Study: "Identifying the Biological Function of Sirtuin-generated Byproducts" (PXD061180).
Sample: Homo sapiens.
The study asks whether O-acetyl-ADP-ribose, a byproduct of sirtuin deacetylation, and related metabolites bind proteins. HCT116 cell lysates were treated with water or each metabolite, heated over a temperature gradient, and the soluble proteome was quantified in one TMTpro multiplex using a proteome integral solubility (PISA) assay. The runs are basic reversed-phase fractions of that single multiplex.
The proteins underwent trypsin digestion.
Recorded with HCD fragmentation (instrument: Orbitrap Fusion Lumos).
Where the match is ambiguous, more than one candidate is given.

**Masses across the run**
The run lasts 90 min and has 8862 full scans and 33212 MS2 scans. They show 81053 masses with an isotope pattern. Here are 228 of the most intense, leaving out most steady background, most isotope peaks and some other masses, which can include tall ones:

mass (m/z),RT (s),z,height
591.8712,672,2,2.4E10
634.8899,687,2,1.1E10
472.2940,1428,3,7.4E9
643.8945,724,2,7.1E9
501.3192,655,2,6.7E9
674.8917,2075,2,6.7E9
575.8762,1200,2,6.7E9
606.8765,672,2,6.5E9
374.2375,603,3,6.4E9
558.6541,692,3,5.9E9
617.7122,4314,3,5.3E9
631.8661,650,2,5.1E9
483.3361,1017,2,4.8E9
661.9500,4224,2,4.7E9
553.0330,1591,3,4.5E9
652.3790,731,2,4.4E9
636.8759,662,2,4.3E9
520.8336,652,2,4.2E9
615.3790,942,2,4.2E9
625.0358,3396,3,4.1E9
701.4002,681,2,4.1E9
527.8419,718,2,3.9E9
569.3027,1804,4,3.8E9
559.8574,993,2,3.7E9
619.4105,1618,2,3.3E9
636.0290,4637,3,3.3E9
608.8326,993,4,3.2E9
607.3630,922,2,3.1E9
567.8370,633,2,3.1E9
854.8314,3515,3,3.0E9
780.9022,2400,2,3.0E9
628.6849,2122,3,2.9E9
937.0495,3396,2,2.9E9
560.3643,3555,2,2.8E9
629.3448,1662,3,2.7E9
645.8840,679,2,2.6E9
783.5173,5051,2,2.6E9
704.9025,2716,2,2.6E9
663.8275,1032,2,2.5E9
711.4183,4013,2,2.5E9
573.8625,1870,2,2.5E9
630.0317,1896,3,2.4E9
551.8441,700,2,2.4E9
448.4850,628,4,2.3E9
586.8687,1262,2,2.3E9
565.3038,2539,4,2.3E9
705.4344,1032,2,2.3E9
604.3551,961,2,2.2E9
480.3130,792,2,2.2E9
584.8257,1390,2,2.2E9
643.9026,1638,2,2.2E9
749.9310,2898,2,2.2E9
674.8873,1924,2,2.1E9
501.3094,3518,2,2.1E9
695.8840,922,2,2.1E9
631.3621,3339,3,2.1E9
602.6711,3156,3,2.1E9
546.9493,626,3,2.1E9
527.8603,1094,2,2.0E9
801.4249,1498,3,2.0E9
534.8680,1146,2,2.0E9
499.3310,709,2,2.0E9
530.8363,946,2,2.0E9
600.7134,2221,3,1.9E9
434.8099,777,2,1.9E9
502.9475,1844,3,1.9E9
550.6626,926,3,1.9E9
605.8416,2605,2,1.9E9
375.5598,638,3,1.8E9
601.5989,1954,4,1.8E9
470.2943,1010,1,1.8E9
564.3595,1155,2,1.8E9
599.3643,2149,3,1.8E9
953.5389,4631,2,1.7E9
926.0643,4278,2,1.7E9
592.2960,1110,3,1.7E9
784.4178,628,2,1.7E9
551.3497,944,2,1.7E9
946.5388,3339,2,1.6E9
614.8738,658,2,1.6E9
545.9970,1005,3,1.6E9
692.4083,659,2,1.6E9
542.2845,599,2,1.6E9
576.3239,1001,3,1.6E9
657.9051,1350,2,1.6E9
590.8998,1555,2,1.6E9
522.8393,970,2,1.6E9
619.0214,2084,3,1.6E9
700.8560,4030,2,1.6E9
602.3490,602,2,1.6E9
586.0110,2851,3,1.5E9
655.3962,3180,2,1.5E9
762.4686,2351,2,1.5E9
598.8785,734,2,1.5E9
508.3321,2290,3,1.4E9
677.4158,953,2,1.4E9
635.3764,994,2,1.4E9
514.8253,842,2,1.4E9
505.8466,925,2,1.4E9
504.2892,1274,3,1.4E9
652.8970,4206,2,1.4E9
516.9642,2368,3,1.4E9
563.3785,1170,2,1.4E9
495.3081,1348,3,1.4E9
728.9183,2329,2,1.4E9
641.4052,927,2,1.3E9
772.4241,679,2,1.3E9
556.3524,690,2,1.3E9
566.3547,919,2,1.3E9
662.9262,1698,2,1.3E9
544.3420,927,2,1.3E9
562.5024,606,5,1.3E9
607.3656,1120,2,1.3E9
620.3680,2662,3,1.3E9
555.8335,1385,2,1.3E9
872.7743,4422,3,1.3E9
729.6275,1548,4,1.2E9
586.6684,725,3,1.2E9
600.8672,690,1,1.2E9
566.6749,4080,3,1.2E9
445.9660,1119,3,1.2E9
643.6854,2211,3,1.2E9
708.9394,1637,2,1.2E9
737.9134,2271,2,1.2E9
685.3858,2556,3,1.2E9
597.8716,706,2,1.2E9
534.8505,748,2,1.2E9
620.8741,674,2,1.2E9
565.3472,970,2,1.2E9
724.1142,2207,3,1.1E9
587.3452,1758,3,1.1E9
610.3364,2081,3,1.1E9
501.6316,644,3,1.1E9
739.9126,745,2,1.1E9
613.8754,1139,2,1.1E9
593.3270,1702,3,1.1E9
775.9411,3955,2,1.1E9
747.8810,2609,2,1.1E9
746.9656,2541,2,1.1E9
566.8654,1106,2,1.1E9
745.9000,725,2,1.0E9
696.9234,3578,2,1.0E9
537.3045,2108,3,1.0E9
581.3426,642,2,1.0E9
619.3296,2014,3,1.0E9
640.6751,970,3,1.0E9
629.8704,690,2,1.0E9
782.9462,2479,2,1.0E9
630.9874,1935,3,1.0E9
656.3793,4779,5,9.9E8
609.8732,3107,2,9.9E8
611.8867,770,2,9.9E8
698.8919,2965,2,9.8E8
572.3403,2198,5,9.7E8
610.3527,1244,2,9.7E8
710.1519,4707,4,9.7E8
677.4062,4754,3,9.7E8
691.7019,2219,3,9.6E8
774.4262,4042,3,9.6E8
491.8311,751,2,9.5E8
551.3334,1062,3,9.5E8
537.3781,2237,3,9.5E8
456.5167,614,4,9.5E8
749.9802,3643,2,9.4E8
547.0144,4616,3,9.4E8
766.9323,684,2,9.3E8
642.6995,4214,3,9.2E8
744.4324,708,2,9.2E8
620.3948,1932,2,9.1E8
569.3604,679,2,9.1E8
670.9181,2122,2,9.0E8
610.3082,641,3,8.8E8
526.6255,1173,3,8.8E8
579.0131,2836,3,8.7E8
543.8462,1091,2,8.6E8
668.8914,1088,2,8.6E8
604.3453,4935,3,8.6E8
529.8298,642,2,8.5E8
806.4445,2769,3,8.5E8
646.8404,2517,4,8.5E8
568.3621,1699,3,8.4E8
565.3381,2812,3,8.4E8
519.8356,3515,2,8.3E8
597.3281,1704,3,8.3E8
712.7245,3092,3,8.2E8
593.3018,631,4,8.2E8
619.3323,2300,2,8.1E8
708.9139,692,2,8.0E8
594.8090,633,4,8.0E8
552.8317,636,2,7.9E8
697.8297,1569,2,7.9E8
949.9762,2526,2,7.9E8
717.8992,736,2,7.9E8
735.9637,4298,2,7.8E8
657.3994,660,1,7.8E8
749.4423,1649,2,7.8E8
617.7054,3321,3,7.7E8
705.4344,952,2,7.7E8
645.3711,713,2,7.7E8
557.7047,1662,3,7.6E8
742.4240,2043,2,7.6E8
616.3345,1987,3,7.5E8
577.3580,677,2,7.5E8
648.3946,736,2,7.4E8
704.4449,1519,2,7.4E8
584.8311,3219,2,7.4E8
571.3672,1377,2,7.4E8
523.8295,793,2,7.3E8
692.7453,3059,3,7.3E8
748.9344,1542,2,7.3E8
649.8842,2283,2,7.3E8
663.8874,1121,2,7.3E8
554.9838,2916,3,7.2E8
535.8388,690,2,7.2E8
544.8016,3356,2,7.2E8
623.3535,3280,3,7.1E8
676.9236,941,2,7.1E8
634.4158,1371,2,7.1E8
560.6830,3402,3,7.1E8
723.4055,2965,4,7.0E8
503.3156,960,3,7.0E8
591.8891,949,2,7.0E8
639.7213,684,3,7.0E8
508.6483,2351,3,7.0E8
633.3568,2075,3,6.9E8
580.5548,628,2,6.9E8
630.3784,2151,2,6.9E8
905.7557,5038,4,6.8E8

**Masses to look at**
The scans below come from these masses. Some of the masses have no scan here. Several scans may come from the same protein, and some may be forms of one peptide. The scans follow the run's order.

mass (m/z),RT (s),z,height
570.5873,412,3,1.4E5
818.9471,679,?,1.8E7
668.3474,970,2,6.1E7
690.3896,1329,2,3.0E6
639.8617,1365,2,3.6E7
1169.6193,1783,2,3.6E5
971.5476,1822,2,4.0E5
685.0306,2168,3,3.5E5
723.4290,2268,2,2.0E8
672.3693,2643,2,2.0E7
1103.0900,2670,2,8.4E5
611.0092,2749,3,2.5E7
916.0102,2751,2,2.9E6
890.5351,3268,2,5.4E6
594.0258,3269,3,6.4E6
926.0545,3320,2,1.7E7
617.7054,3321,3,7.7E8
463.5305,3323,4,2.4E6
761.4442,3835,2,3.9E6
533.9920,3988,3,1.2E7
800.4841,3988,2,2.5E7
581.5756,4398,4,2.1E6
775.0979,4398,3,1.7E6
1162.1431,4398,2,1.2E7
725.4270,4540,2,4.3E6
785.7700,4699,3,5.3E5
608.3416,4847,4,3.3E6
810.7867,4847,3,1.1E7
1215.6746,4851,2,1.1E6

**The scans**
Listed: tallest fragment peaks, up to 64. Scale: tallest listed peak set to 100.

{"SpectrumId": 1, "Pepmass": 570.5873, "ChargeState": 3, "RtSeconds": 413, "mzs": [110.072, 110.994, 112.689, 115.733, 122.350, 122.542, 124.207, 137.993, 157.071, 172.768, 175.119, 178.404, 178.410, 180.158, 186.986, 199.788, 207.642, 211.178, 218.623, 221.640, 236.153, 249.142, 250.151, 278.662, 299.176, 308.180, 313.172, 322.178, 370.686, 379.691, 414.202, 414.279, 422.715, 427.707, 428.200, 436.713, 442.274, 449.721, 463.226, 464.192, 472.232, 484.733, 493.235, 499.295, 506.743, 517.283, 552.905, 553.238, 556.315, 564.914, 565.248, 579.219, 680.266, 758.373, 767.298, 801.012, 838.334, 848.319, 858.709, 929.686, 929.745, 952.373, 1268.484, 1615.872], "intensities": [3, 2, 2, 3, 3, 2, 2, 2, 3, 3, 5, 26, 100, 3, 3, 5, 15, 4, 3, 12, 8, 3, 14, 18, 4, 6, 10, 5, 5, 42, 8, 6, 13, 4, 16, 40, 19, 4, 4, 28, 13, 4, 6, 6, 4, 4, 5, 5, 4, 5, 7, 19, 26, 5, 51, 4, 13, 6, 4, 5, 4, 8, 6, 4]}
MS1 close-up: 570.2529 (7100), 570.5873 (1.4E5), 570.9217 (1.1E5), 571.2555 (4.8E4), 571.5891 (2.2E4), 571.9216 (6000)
Possible identities: {"(+304.21)-HGGSDNASTDC(+57.02)ER": "99%"}
From: Nardilysin (NRDC, O43847)
Explained peaks: 175.119 (y1), 464.192 (y3), 579.219 (y4), 680.266 (y5), 767.298 (y6), 838.334 (y7), 952.373 (y8), 1268.484 (y12), 442.274 (b1), 221.640 (b1^2), 499.295 (b2), 250.151 (b2^2), 556.315 (b3), 278.662 (b3^2), 322.178 (b4^2), 758.373 (b5), 379.691 (b5^2), 436.713 (b6^2), 472.232 (b7^2), 313.172 (b4-18^2), 370.686 (b5-18^2), 427.707 (b6-18^2), 428.200 (b6-17^2), 463.226 (b7-18^2), 506.743 (b8-18^2), 414.279 (a1), 564.914 (p-17^3), 110.072 (immonium H), 565.248 (p-17^3+i)

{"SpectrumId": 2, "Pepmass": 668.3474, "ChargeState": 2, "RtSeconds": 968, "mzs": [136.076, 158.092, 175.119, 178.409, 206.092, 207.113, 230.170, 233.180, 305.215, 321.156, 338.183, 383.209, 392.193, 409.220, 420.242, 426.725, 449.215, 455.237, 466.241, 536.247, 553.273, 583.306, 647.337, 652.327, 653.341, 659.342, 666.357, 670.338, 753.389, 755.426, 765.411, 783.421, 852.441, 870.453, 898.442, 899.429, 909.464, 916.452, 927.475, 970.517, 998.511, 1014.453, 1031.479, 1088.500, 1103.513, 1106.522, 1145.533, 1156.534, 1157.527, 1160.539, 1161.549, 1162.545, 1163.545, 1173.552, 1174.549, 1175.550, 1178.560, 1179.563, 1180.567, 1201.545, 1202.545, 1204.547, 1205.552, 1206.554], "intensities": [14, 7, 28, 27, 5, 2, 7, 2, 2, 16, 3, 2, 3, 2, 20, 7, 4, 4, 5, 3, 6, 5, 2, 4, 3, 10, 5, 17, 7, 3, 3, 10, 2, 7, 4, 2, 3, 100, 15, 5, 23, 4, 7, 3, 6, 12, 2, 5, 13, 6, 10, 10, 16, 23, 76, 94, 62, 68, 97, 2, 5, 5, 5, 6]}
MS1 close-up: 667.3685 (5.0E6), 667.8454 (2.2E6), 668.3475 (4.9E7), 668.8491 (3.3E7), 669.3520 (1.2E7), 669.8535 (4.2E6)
Possible identities: {"(+304.21)-DYSLSGAYR": "99%"}
From: Pseudouridylate synthase 7 homolog (PUS7, Q96PZ0)
Explained peaks: 175.119 (y1), 338.183 (y2), 409.220 (y3), 466.241 (y4), 553.273 (y5), 666.357 (y6), 753.389 (y7), 916.452 (y8), 420.242 (b1), 583.306 (b2), 670.338 (b3), 783.421 (b4), 870.453 (b5), 927.475 (b6), 998.511 (b7), 158.092 (y1-17), 321.156 (y2-17), 392.193 (y3-17), 449.215 (y4-17), 536.247 (y5-17), 898.442 (y8-18), 899.429 (y8-17), 652.327 (b3-18), 765.411 (b4-18), 852.441 (b5-18), 909.464 (b6-18), 755.426 (a4), 970.517 (a7), 659.342 (p-18^2), 136.076 (immonium Y), 305.215 (cleaved tag)

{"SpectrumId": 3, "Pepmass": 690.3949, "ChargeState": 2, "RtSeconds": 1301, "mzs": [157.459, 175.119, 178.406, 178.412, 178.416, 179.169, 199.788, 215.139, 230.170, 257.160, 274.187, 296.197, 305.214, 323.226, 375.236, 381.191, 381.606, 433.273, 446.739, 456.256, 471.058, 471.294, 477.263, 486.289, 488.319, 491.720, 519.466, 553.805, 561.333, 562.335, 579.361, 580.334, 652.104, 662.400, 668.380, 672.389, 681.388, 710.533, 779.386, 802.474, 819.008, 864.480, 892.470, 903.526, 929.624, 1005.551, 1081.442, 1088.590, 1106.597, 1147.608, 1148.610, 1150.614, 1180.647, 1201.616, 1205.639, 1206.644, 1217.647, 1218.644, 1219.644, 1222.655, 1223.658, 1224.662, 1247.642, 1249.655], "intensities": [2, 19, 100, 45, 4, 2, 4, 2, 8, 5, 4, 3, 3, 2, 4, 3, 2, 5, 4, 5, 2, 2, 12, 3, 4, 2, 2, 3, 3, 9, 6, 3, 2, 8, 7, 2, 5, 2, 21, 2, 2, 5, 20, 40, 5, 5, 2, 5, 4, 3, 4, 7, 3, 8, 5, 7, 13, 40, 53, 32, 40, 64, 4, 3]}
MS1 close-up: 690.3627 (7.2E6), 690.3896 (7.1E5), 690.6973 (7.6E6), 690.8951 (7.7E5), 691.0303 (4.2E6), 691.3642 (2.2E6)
Possible identities: {"(+304.21)-GDTSNIITVR": "99%"}
From: Threonine--tRNA ligase 2, cytoplasmic (TARS3, A2RTX5)
Explained peaks: 175.119 (y1), 274.187 (y2), 375.236 (y3), 488.319 (y4), 802.474 (y7), 903.526 (y8), 477.263 (b2), 779.386 (b5), 892.470 (b6), 1005.551 (b7), 1106.597 (b8), 257.160 (y2-17), 471.294 (y4-17), 1088.590 (b8-18), 864.480 (a6), 681.388 (p-18^2), 305.214 (cleaved tag)

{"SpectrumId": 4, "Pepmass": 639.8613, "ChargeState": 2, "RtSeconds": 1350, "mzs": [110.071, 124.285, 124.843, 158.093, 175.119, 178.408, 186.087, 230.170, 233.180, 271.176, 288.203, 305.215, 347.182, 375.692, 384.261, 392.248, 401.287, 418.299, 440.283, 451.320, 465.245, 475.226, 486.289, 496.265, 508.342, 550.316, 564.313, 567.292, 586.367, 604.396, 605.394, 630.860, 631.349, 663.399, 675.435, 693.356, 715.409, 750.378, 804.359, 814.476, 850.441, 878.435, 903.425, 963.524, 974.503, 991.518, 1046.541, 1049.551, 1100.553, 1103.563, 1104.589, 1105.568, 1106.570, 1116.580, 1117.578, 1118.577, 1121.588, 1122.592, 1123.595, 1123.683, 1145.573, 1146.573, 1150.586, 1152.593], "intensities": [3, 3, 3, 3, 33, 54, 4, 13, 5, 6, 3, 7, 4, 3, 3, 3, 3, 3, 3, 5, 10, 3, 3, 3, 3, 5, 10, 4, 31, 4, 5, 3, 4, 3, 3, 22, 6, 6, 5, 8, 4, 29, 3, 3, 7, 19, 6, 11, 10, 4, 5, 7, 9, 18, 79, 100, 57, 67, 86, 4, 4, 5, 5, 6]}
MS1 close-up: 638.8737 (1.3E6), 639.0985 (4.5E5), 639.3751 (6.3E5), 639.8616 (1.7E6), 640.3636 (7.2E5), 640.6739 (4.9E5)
Possible identities: {"(+304.21)-C(+57.02)VEGQLLR": "99%"}
From: Pseudouridylate synthase 7 homolog (PUS7, Q96PZ0)
Explained peaks: 175.119 (y1), 288.203 (y2), 401.287 (y3), 586.367 (y5), 715.409 (y6), 814.476 (y7), 465.245 (b1), 564.313 (b2), 693.356 (b3), 750.378 (b4), 878.435 (b5), 991.518 (b6), 158.093 (y1-17), 271.176 (y2-17), 384.261 (y3-17), 850.441 (a5), 963.524 (a6), 630.860 (p-18^2), 631.349 (p-17^2), 305.215 (cleaved tag)

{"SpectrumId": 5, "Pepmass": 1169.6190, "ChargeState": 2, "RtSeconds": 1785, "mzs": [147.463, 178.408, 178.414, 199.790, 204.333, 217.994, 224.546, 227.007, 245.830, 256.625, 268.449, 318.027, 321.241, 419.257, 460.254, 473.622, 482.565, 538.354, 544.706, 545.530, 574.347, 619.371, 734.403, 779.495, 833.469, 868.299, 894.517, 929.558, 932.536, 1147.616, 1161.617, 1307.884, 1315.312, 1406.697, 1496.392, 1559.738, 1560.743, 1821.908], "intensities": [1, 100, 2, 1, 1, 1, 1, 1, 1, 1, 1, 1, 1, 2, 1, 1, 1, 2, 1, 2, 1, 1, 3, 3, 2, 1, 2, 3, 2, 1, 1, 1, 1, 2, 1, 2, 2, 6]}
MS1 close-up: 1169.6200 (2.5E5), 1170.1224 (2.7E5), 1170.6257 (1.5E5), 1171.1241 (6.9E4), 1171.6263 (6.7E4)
Possible identities: {"(+304.21)-NVTDVVNTC(+57.02)HDAGISK(+304.21)": "90%"}
From: RNA-splicing ligase RtcB homolog (RTCB, Q9Y3I0)
Explained peaks: 538.354 (y2), 779.495 (y5), 894.517 (y6), 1406.697 (y10), 419.257 (b1), 619.371 (b3), 734.403 (b4), 833.469 (b5), 932.536 (b6), 1147.616 (b8), 1559.738 (b11), 1560.743 (b11+i)

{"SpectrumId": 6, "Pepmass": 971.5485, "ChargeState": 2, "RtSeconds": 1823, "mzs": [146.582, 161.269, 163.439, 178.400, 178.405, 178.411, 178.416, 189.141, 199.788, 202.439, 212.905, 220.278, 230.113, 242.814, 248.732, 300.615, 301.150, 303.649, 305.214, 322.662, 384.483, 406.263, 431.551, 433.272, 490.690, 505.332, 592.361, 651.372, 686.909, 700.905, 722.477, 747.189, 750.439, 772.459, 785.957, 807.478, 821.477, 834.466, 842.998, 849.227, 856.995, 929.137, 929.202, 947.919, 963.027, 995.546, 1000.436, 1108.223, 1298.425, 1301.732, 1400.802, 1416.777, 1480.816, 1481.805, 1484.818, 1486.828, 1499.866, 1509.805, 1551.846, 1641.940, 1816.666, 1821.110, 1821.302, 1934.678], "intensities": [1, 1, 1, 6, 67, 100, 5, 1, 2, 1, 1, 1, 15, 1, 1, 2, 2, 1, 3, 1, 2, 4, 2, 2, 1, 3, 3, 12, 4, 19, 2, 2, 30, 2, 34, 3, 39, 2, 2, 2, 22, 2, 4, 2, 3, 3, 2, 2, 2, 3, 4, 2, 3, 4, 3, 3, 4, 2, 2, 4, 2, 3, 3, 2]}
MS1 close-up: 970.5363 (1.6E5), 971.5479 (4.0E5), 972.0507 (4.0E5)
Possible identities: no confident match

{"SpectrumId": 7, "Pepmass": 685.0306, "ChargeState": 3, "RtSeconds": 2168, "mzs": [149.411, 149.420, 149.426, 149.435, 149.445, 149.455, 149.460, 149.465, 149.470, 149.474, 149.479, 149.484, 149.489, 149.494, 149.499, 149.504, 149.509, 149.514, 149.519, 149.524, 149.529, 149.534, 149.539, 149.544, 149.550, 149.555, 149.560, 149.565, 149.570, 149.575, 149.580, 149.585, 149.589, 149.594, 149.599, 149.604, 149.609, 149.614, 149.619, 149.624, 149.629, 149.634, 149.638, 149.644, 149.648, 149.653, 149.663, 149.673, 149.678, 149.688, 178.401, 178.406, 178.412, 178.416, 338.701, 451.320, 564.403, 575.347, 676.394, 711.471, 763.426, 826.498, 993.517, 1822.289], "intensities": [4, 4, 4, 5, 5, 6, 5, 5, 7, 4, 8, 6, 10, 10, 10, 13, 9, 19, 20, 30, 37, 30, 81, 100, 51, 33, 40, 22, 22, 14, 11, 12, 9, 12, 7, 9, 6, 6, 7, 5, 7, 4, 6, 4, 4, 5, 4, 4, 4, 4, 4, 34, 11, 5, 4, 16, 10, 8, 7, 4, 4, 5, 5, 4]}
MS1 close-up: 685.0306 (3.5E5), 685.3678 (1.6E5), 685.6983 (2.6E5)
Possible identities: {"(+304.21)-GNVTSTESM(+15.99)DFLK(+304.21)": "90%"}
From: Nardilysin (NRDC, O43847)
Explained peaks: 451.320 (y1), 564.403 (y2), 711.471 (y3), 826.498 (y4), 575.347 (b3), 676.394 (b4), 763.426 (b5), 993.517 (b7)

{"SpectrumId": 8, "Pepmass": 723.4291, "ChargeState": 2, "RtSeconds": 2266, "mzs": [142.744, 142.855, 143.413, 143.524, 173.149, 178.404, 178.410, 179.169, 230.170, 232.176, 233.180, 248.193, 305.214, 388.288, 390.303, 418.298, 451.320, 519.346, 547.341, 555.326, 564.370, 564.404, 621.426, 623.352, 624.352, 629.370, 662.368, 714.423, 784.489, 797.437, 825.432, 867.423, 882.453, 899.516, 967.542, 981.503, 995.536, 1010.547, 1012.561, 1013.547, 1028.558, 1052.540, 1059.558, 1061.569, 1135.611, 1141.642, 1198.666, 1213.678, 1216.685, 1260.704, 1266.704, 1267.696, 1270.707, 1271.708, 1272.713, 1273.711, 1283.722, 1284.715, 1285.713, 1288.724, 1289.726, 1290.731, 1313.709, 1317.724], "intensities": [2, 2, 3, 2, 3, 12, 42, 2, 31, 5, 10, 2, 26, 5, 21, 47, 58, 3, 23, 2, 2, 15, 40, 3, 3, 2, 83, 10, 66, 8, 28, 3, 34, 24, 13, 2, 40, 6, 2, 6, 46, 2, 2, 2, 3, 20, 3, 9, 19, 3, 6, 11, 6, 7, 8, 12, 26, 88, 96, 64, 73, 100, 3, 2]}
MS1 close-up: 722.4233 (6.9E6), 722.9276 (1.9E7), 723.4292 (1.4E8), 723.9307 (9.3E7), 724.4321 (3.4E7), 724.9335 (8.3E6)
Possible identities: {"(+304.21)-IEDYGLK(+304.21)": "99%"}
From: Pseudouridylate synthase 7 homolog (PUS7, Q96PZ0)
Explained peaks: 451.320 (y1), 564.404 (y2), 621.426 (y3), 784.489 (y4), 899.516 (y5), 1028.558 (y6), 418.298 (b1), 547.341 (b2), 662.368 (b3), 825.432 (b4), 882.453 (b5), 995.536 (b6), 1010.547 (y6-18), 390.303 (a1), 519.346 (a2), 797.437 (a4), 967.542 (a6), 714.423 (p-18^2), 305.214 (cleaved tag)

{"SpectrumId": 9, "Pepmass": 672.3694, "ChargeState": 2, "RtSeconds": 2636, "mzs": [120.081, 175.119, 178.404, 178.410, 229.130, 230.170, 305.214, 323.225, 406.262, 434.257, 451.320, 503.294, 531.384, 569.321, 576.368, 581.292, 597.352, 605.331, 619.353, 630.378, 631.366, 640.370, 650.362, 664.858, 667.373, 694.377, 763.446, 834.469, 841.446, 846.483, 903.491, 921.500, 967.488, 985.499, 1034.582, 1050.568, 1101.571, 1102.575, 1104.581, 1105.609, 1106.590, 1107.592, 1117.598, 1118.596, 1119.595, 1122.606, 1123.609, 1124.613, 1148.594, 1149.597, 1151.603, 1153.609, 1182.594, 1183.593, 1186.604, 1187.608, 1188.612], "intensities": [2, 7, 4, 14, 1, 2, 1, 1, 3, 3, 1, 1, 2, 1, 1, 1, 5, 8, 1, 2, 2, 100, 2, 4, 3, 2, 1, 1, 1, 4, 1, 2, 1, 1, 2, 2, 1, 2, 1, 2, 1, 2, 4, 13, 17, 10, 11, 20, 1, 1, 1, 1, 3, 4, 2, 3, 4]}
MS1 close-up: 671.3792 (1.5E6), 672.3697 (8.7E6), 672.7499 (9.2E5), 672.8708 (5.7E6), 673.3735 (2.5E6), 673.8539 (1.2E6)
Possible identities: {"(+304.21)-EM(+15.99)LFGSLAR": "90%"}
From: Nardilysin (NRDC, O43847)
Explained peaks: 175.119 (y1), 503.294 (y5), 650.362 (y6), 763.446 (y7), 434.257 (b1), 581.292 (b2), 694.377 (b3), 841.446 (b4), 985.499 (b6), 229.130 (y2-17), 846.483 (y8-64), 630.378 (b3-64), 834.469 (b5-64), 921.500 (b6-64), 967.488 (b6-18), 1034.582 (b7-64), 1151.603 (b8-18), 406.262 (a1), 640.370 (p-64^2), 120.081 (immonium F), 305.214 (cleaved tag)

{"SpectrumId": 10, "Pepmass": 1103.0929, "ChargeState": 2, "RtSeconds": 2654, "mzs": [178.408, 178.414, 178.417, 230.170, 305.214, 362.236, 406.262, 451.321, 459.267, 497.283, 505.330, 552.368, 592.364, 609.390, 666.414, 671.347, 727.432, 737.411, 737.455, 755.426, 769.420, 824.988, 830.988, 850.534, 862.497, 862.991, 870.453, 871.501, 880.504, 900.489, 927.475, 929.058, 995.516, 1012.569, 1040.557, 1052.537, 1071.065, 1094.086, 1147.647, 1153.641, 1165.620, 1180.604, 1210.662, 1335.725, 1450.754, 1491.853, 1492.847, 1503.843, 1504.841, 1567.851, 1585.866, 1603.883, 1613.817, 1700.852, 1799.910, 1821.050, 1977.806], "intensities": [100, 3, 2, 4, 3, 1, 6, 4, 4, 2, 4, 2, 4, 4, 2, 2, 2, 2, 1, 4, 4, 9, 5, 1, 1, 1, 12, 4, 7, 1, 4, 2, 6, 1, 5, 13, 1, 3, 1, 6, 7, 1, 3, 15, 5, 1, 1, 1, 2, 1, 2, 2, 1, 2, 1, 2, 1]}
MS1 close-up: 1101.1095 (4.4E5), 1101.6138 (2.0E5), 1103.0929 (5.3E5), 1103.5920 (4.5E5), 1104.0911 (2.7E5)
Possible identities: {"(+304.21)-TVSYN(+0.98)GILGPEC(+57.02)GTK(+304.21)": "99%"}
From: Protein-glutamine gamma-glutamyltransferase 2 (TGM2, P21980)
Explained peaks: 451.321 (y1), 552.368 (y2), 609.390 (y3), 769.420 (y4), 995.516 (y6), 1052.537 (y7), 1165.620 (y8), 1335.725 (y10), 1450.754 (y11), 1613.817 (y12), 1700.852 (y13), 1799.910 (y14), 406.262 (b1), 505.330 (b2), 592.364 (b3), 755.426 (b4), 870.453 (b5), 927.475 (b6), 1040.557 (b7), 1153.641 (b8), 1210.662 (b9), 737.411 (b4-18), 727.432 (a4), 1012.569 (a7), 1094.086 (p-18^2), 305.214 (cleaved tag)

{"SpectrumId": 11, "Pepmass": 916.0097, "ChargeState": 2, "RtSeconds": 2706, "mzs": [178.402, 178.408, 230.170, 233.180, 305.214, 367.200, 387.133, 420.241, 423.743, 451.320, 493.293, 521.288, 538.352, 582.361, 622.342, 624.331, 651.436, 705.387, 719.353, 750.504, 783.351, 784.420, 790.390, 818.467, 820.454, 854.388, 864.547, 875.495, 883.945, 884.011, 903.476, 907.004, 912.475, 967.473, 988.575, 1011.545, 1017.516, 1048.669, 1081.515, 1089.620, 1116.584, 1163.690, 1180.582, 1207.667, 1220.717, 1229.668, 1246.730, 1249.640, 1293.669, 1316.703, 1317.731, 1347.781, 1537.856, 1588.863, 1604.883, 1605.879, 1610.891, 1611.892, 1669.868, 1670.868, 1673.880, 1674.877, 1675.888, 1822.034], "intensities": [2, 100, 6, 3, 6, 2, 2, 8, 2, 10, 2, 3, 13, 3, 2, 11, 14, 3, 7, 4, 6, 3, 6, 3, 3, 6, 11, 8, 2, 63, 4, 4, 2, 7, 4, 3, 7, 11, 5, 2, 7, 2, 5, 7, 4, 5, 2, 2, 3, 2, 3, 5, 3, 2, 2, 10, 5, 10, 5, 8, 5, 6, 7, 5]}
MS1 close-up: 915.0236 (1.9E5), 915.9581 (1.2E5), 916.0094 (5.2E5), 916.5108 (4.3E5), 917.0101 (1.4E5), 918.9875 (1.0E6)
Possible identities: {"(+304.21)-DTM(+15.99)DAINVLSK(+304.21)": "99%"}
From: Pseudouridylate synthase 7 homolog (PUS7, Q96PZ0)
Explained peaks: 451.320 (y1), 538.352 (y2), 651.436 (y3), 750.504 (y4), 864.547 (y5), 1048.669 (y7), 1163.690 (y8), 420.241 (b1), 521.288 (b2), 783.351 (b4), 854.388 (b5), 967.473 (b6), 1081.515 (b7), 1180.582 (b8), 1293.669 (b9), 1246.730 (y9-64), 1347.781 (y10-64), 719.353 (b4-64), 790.390 (b5-64), 903.476 (b6-64), 1017.516 (b7-64), 1116.584 (b8-64), 1229.668 (b9-64), 1316.703 (b10-64), 493.293 (a2), 884.011 (p-64^2), 907.004 (p-18^2), 305.214 (cleaved tag)

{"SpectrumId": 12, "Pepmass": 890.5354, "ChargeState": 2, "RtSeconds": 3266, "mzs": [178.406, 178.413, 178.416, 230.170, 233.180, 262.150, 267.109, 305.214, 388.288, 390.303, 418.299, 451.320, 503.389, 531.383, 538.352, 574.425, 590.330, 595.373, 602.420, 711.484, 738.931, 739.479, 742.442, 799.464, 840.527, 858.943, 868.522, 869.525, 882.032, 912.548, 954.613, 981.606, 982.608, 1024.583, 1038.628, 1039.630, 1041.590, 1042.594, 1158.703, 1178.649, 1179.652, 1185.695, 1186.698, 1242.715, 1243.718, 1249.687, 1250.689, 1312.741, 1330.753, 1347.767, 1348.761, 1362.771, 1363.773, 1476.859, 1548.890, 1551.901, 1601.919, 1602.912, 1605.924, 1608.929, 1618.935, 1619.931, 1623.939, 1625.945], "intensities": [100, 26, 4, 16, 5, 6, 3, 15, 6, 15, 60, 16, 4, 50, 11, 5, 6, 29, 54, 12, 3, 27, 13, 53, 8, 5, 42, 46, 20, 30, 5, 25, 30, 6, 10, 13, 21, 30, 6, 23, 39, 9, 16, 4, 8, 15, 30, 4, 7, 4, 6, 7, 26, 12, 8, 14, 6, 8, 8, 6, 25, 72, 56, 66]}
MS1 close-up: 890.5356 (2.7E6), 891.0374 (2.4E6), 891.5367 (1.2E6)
Possible identities: {"(+304.21)-LLAHEIGFGSK(+304.21)": "99%"}
From: Parkinson disease protein 7 (PARK7, Q99497)
Explained peaks: 451.320 (y1), 538.352 (y2), 595.373 (y3), 742.442 (y4), 799.464 (y5), 912.548 (y6), 1041.590 (y7), 1178.649 (y8), 1249.687 (y9), 1362.771 (y10), 418.299 (b1), 531.383 (b2), 602.420 (b3), 739.479 (b4), 868.522 (b5), 981.606 (b6), 1038.628 (b7), 1185.695 (b8), 1242.715 (b9), 390.303 (a1), 503.389 (a2), 574.425 (a3), 711.484 (a4), 840.527 (a5), 267.109 (int. HE), 305.214 (cleaved tag), 869.525 (b5+i), 982.608 (b6+i), 1039.630 (b7+i)

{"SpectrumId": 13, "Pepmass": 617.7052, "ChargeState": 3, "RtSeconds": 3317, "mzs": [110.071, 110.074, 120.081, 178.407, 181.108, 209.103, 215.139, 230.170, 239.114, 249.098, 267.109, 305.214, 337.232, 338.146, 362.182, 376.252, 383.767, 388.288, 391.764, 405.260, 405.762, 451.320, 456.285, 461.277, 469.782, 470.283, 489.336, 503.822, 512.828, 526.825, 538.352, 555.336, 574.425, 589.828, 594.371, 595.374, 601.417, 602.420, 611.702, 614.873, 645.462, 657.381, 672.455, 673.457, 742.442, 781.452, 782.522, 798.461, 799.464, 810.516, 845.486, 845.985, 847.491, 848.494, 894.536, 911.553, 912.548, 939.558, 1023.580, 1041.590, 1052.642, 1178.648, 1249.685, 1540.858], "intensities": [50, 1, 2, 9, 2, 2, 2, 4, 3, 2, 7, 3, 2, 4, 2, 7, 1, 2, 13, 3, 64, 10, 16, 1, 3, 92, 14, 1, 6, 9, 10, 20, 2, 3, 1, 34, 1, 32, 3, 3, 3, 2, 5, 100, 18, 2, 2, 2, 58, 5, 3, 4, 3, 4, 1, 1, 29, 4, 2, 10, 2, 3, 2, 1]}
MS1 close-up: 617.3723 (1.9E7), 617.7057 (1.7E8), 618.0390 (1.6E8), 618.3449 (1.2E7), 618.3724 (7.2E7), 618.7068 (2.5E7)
Against scan 12, this peptide measures about 71.04 Da heavier. Recurring here: scan 12's y2, y3, y4, y5, y6, y7, y8 and y9. Moved by the same mass: that scan's b1 to 489.336 (b2 here), b2 to 602.420 (b3 here), b3 to 673.457 (b4 here), b4 to 810.516 (b5 here), b5 to 939.558 (b6 here).
Possible identities: {"(+304.21)-ALLAHEIGFGSK(+304.21)": "99%"}
From: Parkinson disease protein 7 (PARK7, Q99497)
Explained peaks: 451.320 (y1), 538.352 (y2), 595.374 (y3), 742.442 (y4), 799.464 (y5), 912.548 (y6), 1041.590 (y7), 1178.648 (y8), 589.828 (y8^2), 1249.685 (y9), 376.252 (b1), 489.336 (b2), 602.420 (b3), 673.457 (b4), 810.516 (b5), 405.762 (b5^2), 939.558 (b6), 470.283 (b6^2), 1052.642 (b7), 526.825 (b7^2), 555.336 (b8^2), 657.381 (b10^2), 781.452 (y5-18), 894.536 (y6-18), 1023.580 (y7-18), 461.277 (b6-18^2), 574.425 (a3), 645.462 (a4), 782.522 (a5), 611.702 (p-18^3), 181.108 (int. AH-28), 209.103 (int. AH), 239.114 (int. HE-28), 249.098 (int. HE-18), 267.109 (int. HE), 338.146 (int. AHE), 110.071 (immonium H), 120.081 (immonium F), 305.214 (cleaved tag)

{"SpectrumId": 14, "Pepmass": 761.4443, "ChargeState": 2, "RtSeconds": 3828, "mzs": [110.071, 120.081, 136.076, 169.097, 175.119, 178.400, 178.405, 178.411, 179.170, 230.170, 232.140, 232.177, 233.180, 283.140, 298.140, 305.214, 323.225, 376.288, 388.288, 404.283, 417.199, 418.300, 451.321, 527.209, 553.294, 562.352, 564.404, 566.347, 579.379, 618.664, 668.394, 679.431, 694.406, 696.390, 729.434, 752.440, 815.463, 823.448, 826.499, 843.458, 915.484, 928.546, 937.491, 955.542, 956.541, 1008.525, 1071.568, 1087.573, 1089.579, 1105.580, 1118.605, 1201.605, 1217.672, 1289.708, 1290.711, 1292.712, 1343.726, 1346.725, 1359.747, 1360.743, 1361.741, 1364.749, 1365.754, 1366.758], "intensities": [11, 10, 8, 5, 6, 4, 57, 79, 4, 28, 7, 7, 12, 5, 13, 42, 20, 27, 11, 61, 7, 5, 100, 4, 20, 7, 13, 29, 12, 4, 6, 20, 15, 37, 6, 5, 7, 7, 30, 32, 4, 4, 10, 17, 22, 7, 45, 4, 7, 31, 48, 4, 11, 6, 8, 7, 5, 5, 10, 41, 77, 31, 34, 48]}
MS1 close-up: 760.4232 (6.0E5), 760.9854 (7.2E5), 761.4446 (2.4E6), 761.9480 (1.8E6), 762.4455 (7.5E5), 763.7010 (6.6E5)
Possible identities: {"(+304.21)-VYEFLDK(+304.21)": "99%"}
From: 26S proteasome non-ATPase regulatory subunit 3 (PSMD3, O43242)
Explained peaks: 451.321 (y1), 566.347 (y2), 679.431 (y3), 826.499 (y4), 955.542 (y5), 1118.605 (y6), 404.283 (b1), 696.390 (b3), 843.458 (b4), 956.541 (b5), 1071.568 (b6), 376.288 (a1), 668.394 (a3), 815.463 (a4), 928.546 (a5), 752.440 (p-18^2), 120.081 (immonium F), 136.076 (immonium Y), 305.214 (cleaved tag)

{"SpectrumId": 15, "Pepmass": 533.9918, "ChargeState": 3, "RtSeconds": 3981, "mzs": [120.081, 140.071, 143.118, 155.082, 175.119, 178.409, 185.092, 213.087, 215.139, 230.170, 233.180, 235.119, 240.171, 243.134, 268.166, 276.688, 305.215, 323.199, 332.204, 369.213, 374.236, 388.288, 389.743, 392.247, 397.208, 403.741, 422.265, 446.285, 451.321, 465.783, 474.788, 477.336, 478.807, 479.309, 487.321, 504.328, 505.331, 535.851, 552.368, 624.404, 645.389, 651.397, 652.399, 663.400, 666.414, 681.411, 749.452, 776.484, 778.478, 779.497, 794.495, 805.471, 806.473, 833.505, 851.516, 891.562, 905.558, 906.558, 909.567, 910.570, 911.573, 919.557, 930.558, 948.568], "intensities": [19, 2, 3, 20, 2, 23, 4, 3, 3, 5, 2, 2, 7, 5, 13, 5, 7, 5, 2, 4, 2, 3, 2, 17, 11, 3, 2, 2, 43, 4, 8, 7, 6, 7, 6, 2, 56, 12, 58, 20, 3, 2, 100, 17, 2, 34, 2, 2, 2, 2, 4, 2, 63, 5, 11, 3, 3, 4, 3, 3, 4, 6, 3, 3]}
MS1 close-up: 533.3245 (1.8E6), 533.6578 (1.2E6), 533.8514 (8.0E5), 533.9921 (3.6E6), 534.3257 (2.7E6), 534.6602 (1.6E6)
Possible identities: {"(+304.21)-SLFPGLETK(+304.21)": "99%"}
From: Pseudouridylate synthase 7 homolog (PUS7, Q96PZ0)
Explained peaks: 451.321 (y1), 552.368 (y2), 276.688 (y2^2), 681.411 (y3), 794.495 (y4), 851.516 (y5), 948.568 (y6), 474.788 (y6^2), 392.247 (b1), 505.331 (b2), 652.399 (b3), 749.452 (b4), 806.473 (b5), 919.557 (b6), 663.400 (y3-18), 332.204 (y3-18^2), 776.484 (y4-18), 833.505 (y5-18), 930.558 (y6-18), 465.783 (y6-18^2), 487.321 (b2-18), 477.336 (a2), 624.404 (a3), 778.478 (a5), 891.562 (a6), 155.082 (int. PG), 215.139 (int. LE-28), 243.134 (int. LE), 268.166 (int. PGL), 397.208 (int. PGLE), 120.081 (immonium F), 305.215 (cleaved tag)

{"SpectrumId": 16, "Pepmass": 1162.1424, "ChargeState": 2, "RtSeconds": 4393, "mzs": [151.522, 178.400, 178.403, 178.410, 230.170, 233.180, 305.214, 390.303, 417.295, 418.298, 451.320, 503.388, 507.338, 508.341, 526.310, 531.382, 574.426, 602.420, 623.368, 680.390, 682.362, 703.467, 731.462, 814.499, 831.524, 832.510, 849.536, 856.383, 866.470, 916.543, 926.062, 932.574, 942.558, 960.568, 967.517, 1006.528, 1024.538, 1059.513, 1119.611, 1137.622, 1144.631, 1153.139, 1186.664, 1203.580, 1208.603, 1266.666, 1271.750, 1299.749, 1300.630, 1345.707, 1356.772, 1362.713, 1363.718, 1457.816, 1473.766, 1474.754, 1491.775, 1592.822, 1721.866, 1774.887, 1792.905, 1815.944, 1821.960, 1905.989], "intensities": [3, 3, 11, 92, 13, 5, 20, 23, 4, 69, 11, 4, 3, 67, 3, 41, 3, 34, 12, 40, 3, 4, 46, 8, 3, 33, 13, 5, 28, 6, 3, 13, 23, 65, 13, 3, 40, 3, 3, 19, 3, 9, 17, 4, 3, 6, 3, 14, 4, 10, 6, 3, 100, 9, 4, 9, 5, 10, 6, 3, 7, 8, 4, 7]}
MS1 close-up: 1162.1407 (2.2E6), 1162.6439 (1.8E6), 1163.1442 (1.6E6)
Possible identities: {"(+304.21)-ILAETQPELGTWGDGK(+304.21)": "99%"}
From: Syntaxin-18 (STX18, Q9P2W9)
Explained peaks: 451.320 (y1), 508.341 (y2), 623.368 (y3), 680.390 (y4), 866.470 (y5), 967.517 (y6), 1024.538 (y7), 1137.622 (y8), 1266.666 (y9), 1363.718 (y10), 682.362 (y10^2), 1491.775 (y11), 1592.822 (y12), 1721.866 (y13), 1792.905 (y14), 1905.989 (y15), 418.298 (b1), 531.382 (b2), 602.420 (b3), 731.462 (b4), 832.510 (b5), 960.568 (b6), 1186.664 (b8), 1299.749 (b9), 1356.772 (b10), 1457.816 (b11), 1815.944 (b14), 1006.528 (y7-18), 1119.611 (y8-18), 1345.707 (y10-18), 1473.766 (y11-18), 1474.754 (y11-17), 1774.887 (y14-18), 814.499 (b5-18), 942.558 (b6-18), 390.303 (a1), 503.388 (a2), 574.426 (a3), 703.467 (a4), 932.574 (a6), 1271.750 (a9), 1153.139 (p-18^2), 305.214 (cleaved tag)

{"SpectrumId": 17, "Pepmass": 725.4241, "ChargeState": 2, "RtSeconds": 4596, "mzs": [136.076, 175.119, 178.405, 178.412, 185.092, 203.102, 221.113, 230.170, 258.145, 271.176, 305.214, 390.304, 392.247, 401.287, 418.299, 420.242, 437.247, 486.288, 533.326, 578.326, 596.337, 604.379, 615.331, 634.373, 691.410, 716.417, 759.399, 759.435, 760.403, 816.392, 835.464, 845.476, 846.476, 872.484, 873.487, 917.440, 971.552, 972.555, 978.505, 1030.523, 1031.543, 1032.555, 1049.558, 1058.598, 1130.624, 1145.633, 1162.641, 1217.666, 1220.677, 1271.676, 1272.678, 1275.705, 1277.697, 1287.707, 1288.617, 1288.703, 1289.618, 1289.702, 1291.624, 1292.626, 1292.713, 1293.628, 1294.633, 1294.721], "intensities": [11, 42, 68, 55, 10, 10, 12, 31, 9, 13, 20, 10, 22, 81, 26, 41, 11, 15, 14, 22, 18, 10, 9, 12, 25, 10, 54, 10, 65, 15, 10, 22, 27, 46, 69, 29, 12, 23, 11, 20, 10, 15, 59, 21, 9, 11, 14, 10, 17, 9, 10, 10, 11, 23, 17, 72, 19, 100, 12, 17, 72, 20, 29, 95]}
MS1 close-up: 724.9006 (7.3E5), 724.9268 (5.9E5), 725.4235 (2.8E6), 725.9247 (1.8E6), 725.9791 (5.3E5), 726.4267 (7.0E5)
Possible identities: {"(+304.21)-SWIGSVDILR": "99%"}
From: Protein-glutamine gamma-glutamyltransferase 2 (TGM2, P21980)
Explained peaks: 175.119 (y1), 401.287 (y3), 759.435 (y7), 1058.598 (y9), 392.247 (b1), 578.326 (b2), 691.410 (b3), 835.464 (b5), 1049.558 (b7), 1162.641 (b8), 271.176 (y2-17), 1031.543 (b7-18), 716.417 (p-18^2), 258.145 (int. IGS), 305.214 (cleaved tag)

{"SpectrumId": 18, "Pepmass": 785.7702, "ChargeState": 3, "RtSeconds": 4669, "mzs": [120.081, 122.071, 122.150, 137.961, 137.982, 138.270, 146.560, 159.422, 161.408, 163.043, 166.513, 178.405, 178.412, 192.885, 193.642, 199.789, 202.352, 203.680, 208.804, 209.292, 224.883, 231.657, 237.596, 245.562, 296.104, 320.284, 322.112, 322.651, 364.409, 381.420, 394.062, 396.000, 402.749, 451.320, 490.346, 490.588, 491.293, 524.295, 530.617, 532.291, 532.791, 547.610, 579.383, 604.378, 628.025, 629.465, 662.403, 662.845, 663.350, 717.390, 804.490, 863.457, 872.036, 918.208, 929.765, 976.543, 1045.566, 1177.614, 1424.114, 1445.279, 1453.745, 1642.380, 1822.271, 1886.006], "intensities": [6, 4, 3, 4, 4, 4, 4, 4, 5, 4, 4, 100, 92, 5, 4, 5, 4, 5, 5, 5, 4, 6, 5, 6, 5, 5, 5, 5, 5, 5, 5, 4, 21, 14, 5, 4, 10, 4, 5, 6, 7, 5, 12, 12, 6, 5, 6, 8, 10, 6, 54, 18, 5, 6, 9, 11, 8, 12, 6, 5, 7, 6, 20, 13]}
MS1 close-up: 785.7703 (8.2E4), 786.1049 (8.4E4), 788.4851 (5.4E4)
Possible identities: {"(+304.21)-WIGSDLSNFGAVPQQK(+304.21)": "99%"}
From: Transcription factor E2F6 (E2F6, O75461)
Explained peaks: 451.320 (y1), 579.383 (y2), 804.490 (y4), 402.749 (y4^2), 491.293 (b1), 604.378 (b2), 863.457 (b5), 976.543 (b6), 1177.614 (b8), 1045.566 (b7-18), 120.081 (immonium F)

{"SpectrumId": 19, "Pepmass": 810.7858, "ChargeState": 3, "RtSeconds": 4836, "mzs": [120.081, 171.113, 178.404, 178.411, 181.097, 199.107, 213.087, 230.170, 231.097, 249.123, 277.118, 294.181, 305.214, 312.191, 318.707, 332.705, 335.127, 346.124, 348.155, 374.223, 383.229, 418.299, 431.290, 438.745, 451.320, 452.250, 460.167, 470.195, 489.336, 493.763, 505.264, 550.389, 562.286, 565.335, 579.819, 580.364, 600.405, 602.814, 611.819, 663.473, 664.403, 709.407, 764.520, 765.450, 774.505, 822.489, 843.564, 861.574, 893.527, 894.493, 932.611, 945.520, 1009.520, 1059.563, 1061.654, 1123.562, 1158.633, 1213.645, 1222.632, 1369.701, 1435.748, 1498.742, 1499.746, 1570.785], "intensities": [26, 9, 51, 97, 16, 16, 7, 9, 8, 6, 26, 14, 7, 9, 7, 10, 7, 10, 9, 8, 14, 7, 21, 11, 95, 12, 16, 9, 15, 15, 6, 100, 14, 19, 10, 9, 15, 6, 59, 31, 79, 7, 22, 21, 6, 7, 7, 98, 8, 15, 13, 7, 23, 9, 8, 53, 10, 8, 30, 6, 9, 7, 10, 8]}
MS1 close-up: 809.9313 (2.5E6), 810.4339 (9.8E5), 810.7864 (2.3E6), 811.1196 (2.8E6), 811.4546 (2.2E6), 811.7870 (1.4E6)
Possible identities: {"(+304.21)-M(+15.99)LVTEDNVFEAPTIVK(+304.21)": "99%"}
From: CD166 antigen (ALCAM, Q13740)
Explained peaks: 451.320 (y1), 550.389 (y2), 663.473 (y3), 764.520 (y4), 861.574 (y5), 431.290 (y5^2), 932.611 (y6), 1061.654 (y7), 452.250 (b1), 565.335 (b2), 664.403 (b3), 765.450 (b4), 894.493 (b5), 1009.520 (b6), 1123.562 (b7), 1222.632 (b8), 1369.701 (b9), 1498.742 (b10), 843.564 (y5-18), 600.405 (b3-64), 945.520 (b6-64), 1059.563 (b7-64), 1158.633 (b8-64), 171.113 (int. PT-28), 181.097 (int. PT-18), 199.107 (int. PT), 213.087 (int. TE-18), 231.097 (int. TE), 249.123 (int. FE-28), 277.118 (int. FE), 294.181 (int. PTI-18), 312.191 (int. PTI), 346.124 (int. TED), 348.155 (int. FEA), 383.229 (int. APTI), 460.167 (int. TEDN), 120.081 (immonium F), 305.214 (cleaved tag), 1499.746 (b10+i)

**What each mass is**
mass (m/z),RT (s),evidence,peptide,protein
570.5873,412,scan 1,(+304.21)-HGGSDNASTDC(+57.02)ER,NRDC
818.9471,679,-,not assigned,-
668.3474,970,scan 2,(+304.21)-DYSLSGAYR,PUS7
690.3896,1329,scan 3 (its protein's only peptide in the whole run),(+304.21)-GDTSNIITVR,TARS3 (rests on one peptide)
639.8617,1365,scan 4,(+304.21)-C(+57.02)VEGQLLR,PUS7
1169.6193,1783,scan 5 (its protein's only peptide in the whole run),(+304.21)-NVTDVVNTC(+57.02)HDAGISK(+304.21),RTCB (rests on one peptide)
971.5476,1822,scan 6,not assigned,-
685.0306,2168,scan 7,(+304.21)-GNVTSTESM(+15.99)DFLK(+304.21),NRDC
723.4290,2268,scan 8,(+304.21)-IEDYGLK(+304.21),PUS7
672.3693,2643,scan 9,(+304.21)-EM(+15.99)LFGSLAR,NRDC
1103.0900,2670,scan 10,(+304.21)-TVSYN(+0.98)GILGPEC(+57.02)GTK(+304.21),TGM2
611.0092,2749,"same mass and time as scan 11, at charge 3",(+304.21)-DTM(+15.99)DAINVLSK(+304.21),PUS7
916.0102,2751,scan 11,(+304.21)-DTM(+15.99)DAINVLSK(+304.21),PUS7
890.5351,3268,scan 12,(+304.21)-LLAHEIGFGSK(+304.21),PARK7
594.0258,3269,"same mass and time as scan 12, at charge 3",(+304.21)-LLAHEIGFGSK(+304.21),PARK7
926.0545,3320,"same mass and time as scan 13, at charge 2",(+304.21)-ALLAHEIGFGSK(+304.21),PARK7
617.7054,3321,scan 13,(+304.21)-ALLAHEIGFGSK(+304.21),PARK7
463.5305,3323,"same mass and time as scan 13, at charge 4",(+304.21)-ALLAHEIGFGSK(+304.21),PARK7
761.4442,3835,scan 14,(+304.21)-VYEFLDK(+304.21),PSMD3
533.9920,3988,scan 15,(+304.21)-SLFPGLETK(+304.21),PUS7
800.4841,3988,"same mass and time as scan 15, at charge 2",(+304.21)-SLFPGLETK(+304.21),PUS7
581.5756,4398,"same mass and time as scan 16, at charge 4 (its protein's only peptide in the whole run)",(+304.21)-ILAETQPELGTWGDGK(+304.21),STX18 (rests on one peptide)
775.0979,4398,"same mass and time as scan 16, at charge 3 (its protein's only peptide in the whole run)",(+304.21)-ILAETQPELGTWGDGK(+304.21),STX18 (rests on one peptide)
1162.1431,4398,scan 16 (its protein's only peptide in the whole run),(+304.21)-ILAETQPELGTWGDGK(+304.21),STX18 (rests on one peptide)
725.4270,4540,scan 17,(+304.21)-SWIGSVDILR,TGM2
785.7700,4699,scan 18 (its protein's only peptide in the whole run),(+304.21)-WIGSDLSNFGAVPQQK(+304.21),E2F6 (rests on one peptide)
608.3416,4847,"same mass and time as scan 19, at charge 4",(+304.21)-M(+15.99)LVTEDNVFEAPTIVK(+304.21),ALCAM
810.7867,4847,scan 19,(+304.21)-M(+15.99)LVTEDNVFEAPTIVK(+304.21),ALCAM
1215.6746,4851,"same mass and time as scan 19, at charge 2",(+304.21)-M(+15.99)LVTEDNVFEAPTIVK(+304.21),ALCAM

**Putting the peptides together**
- Scans 1, 7 and 9: 3 peptides of Nardilysin (NRDC, O43847). These scans cover residues 259-271, 327-335 and 863-875 of its 1151 residues.
- Scans 2, 4, 8, 11 and 15: 5 peptides of Pseudouridylate synthase 7 homolog (PUS7, Q96PZ0). These scans cover residues 213-221, 268-278, 443-450, 492-498 and 567-575 of its 661 residues.
- Scans 10 and 17: 2 peptides of Protein-glutamine gamma-glutamyltransferase 2 (TGM2, P21980). These scans cover residues 253-262 and 513-527 of its 687 residues.
- Scans 12 and 13: 2 peptides of Parkinson disease protein 7 (PARK7, Q99497). These scans cover residues 111-122 of its 189 residues.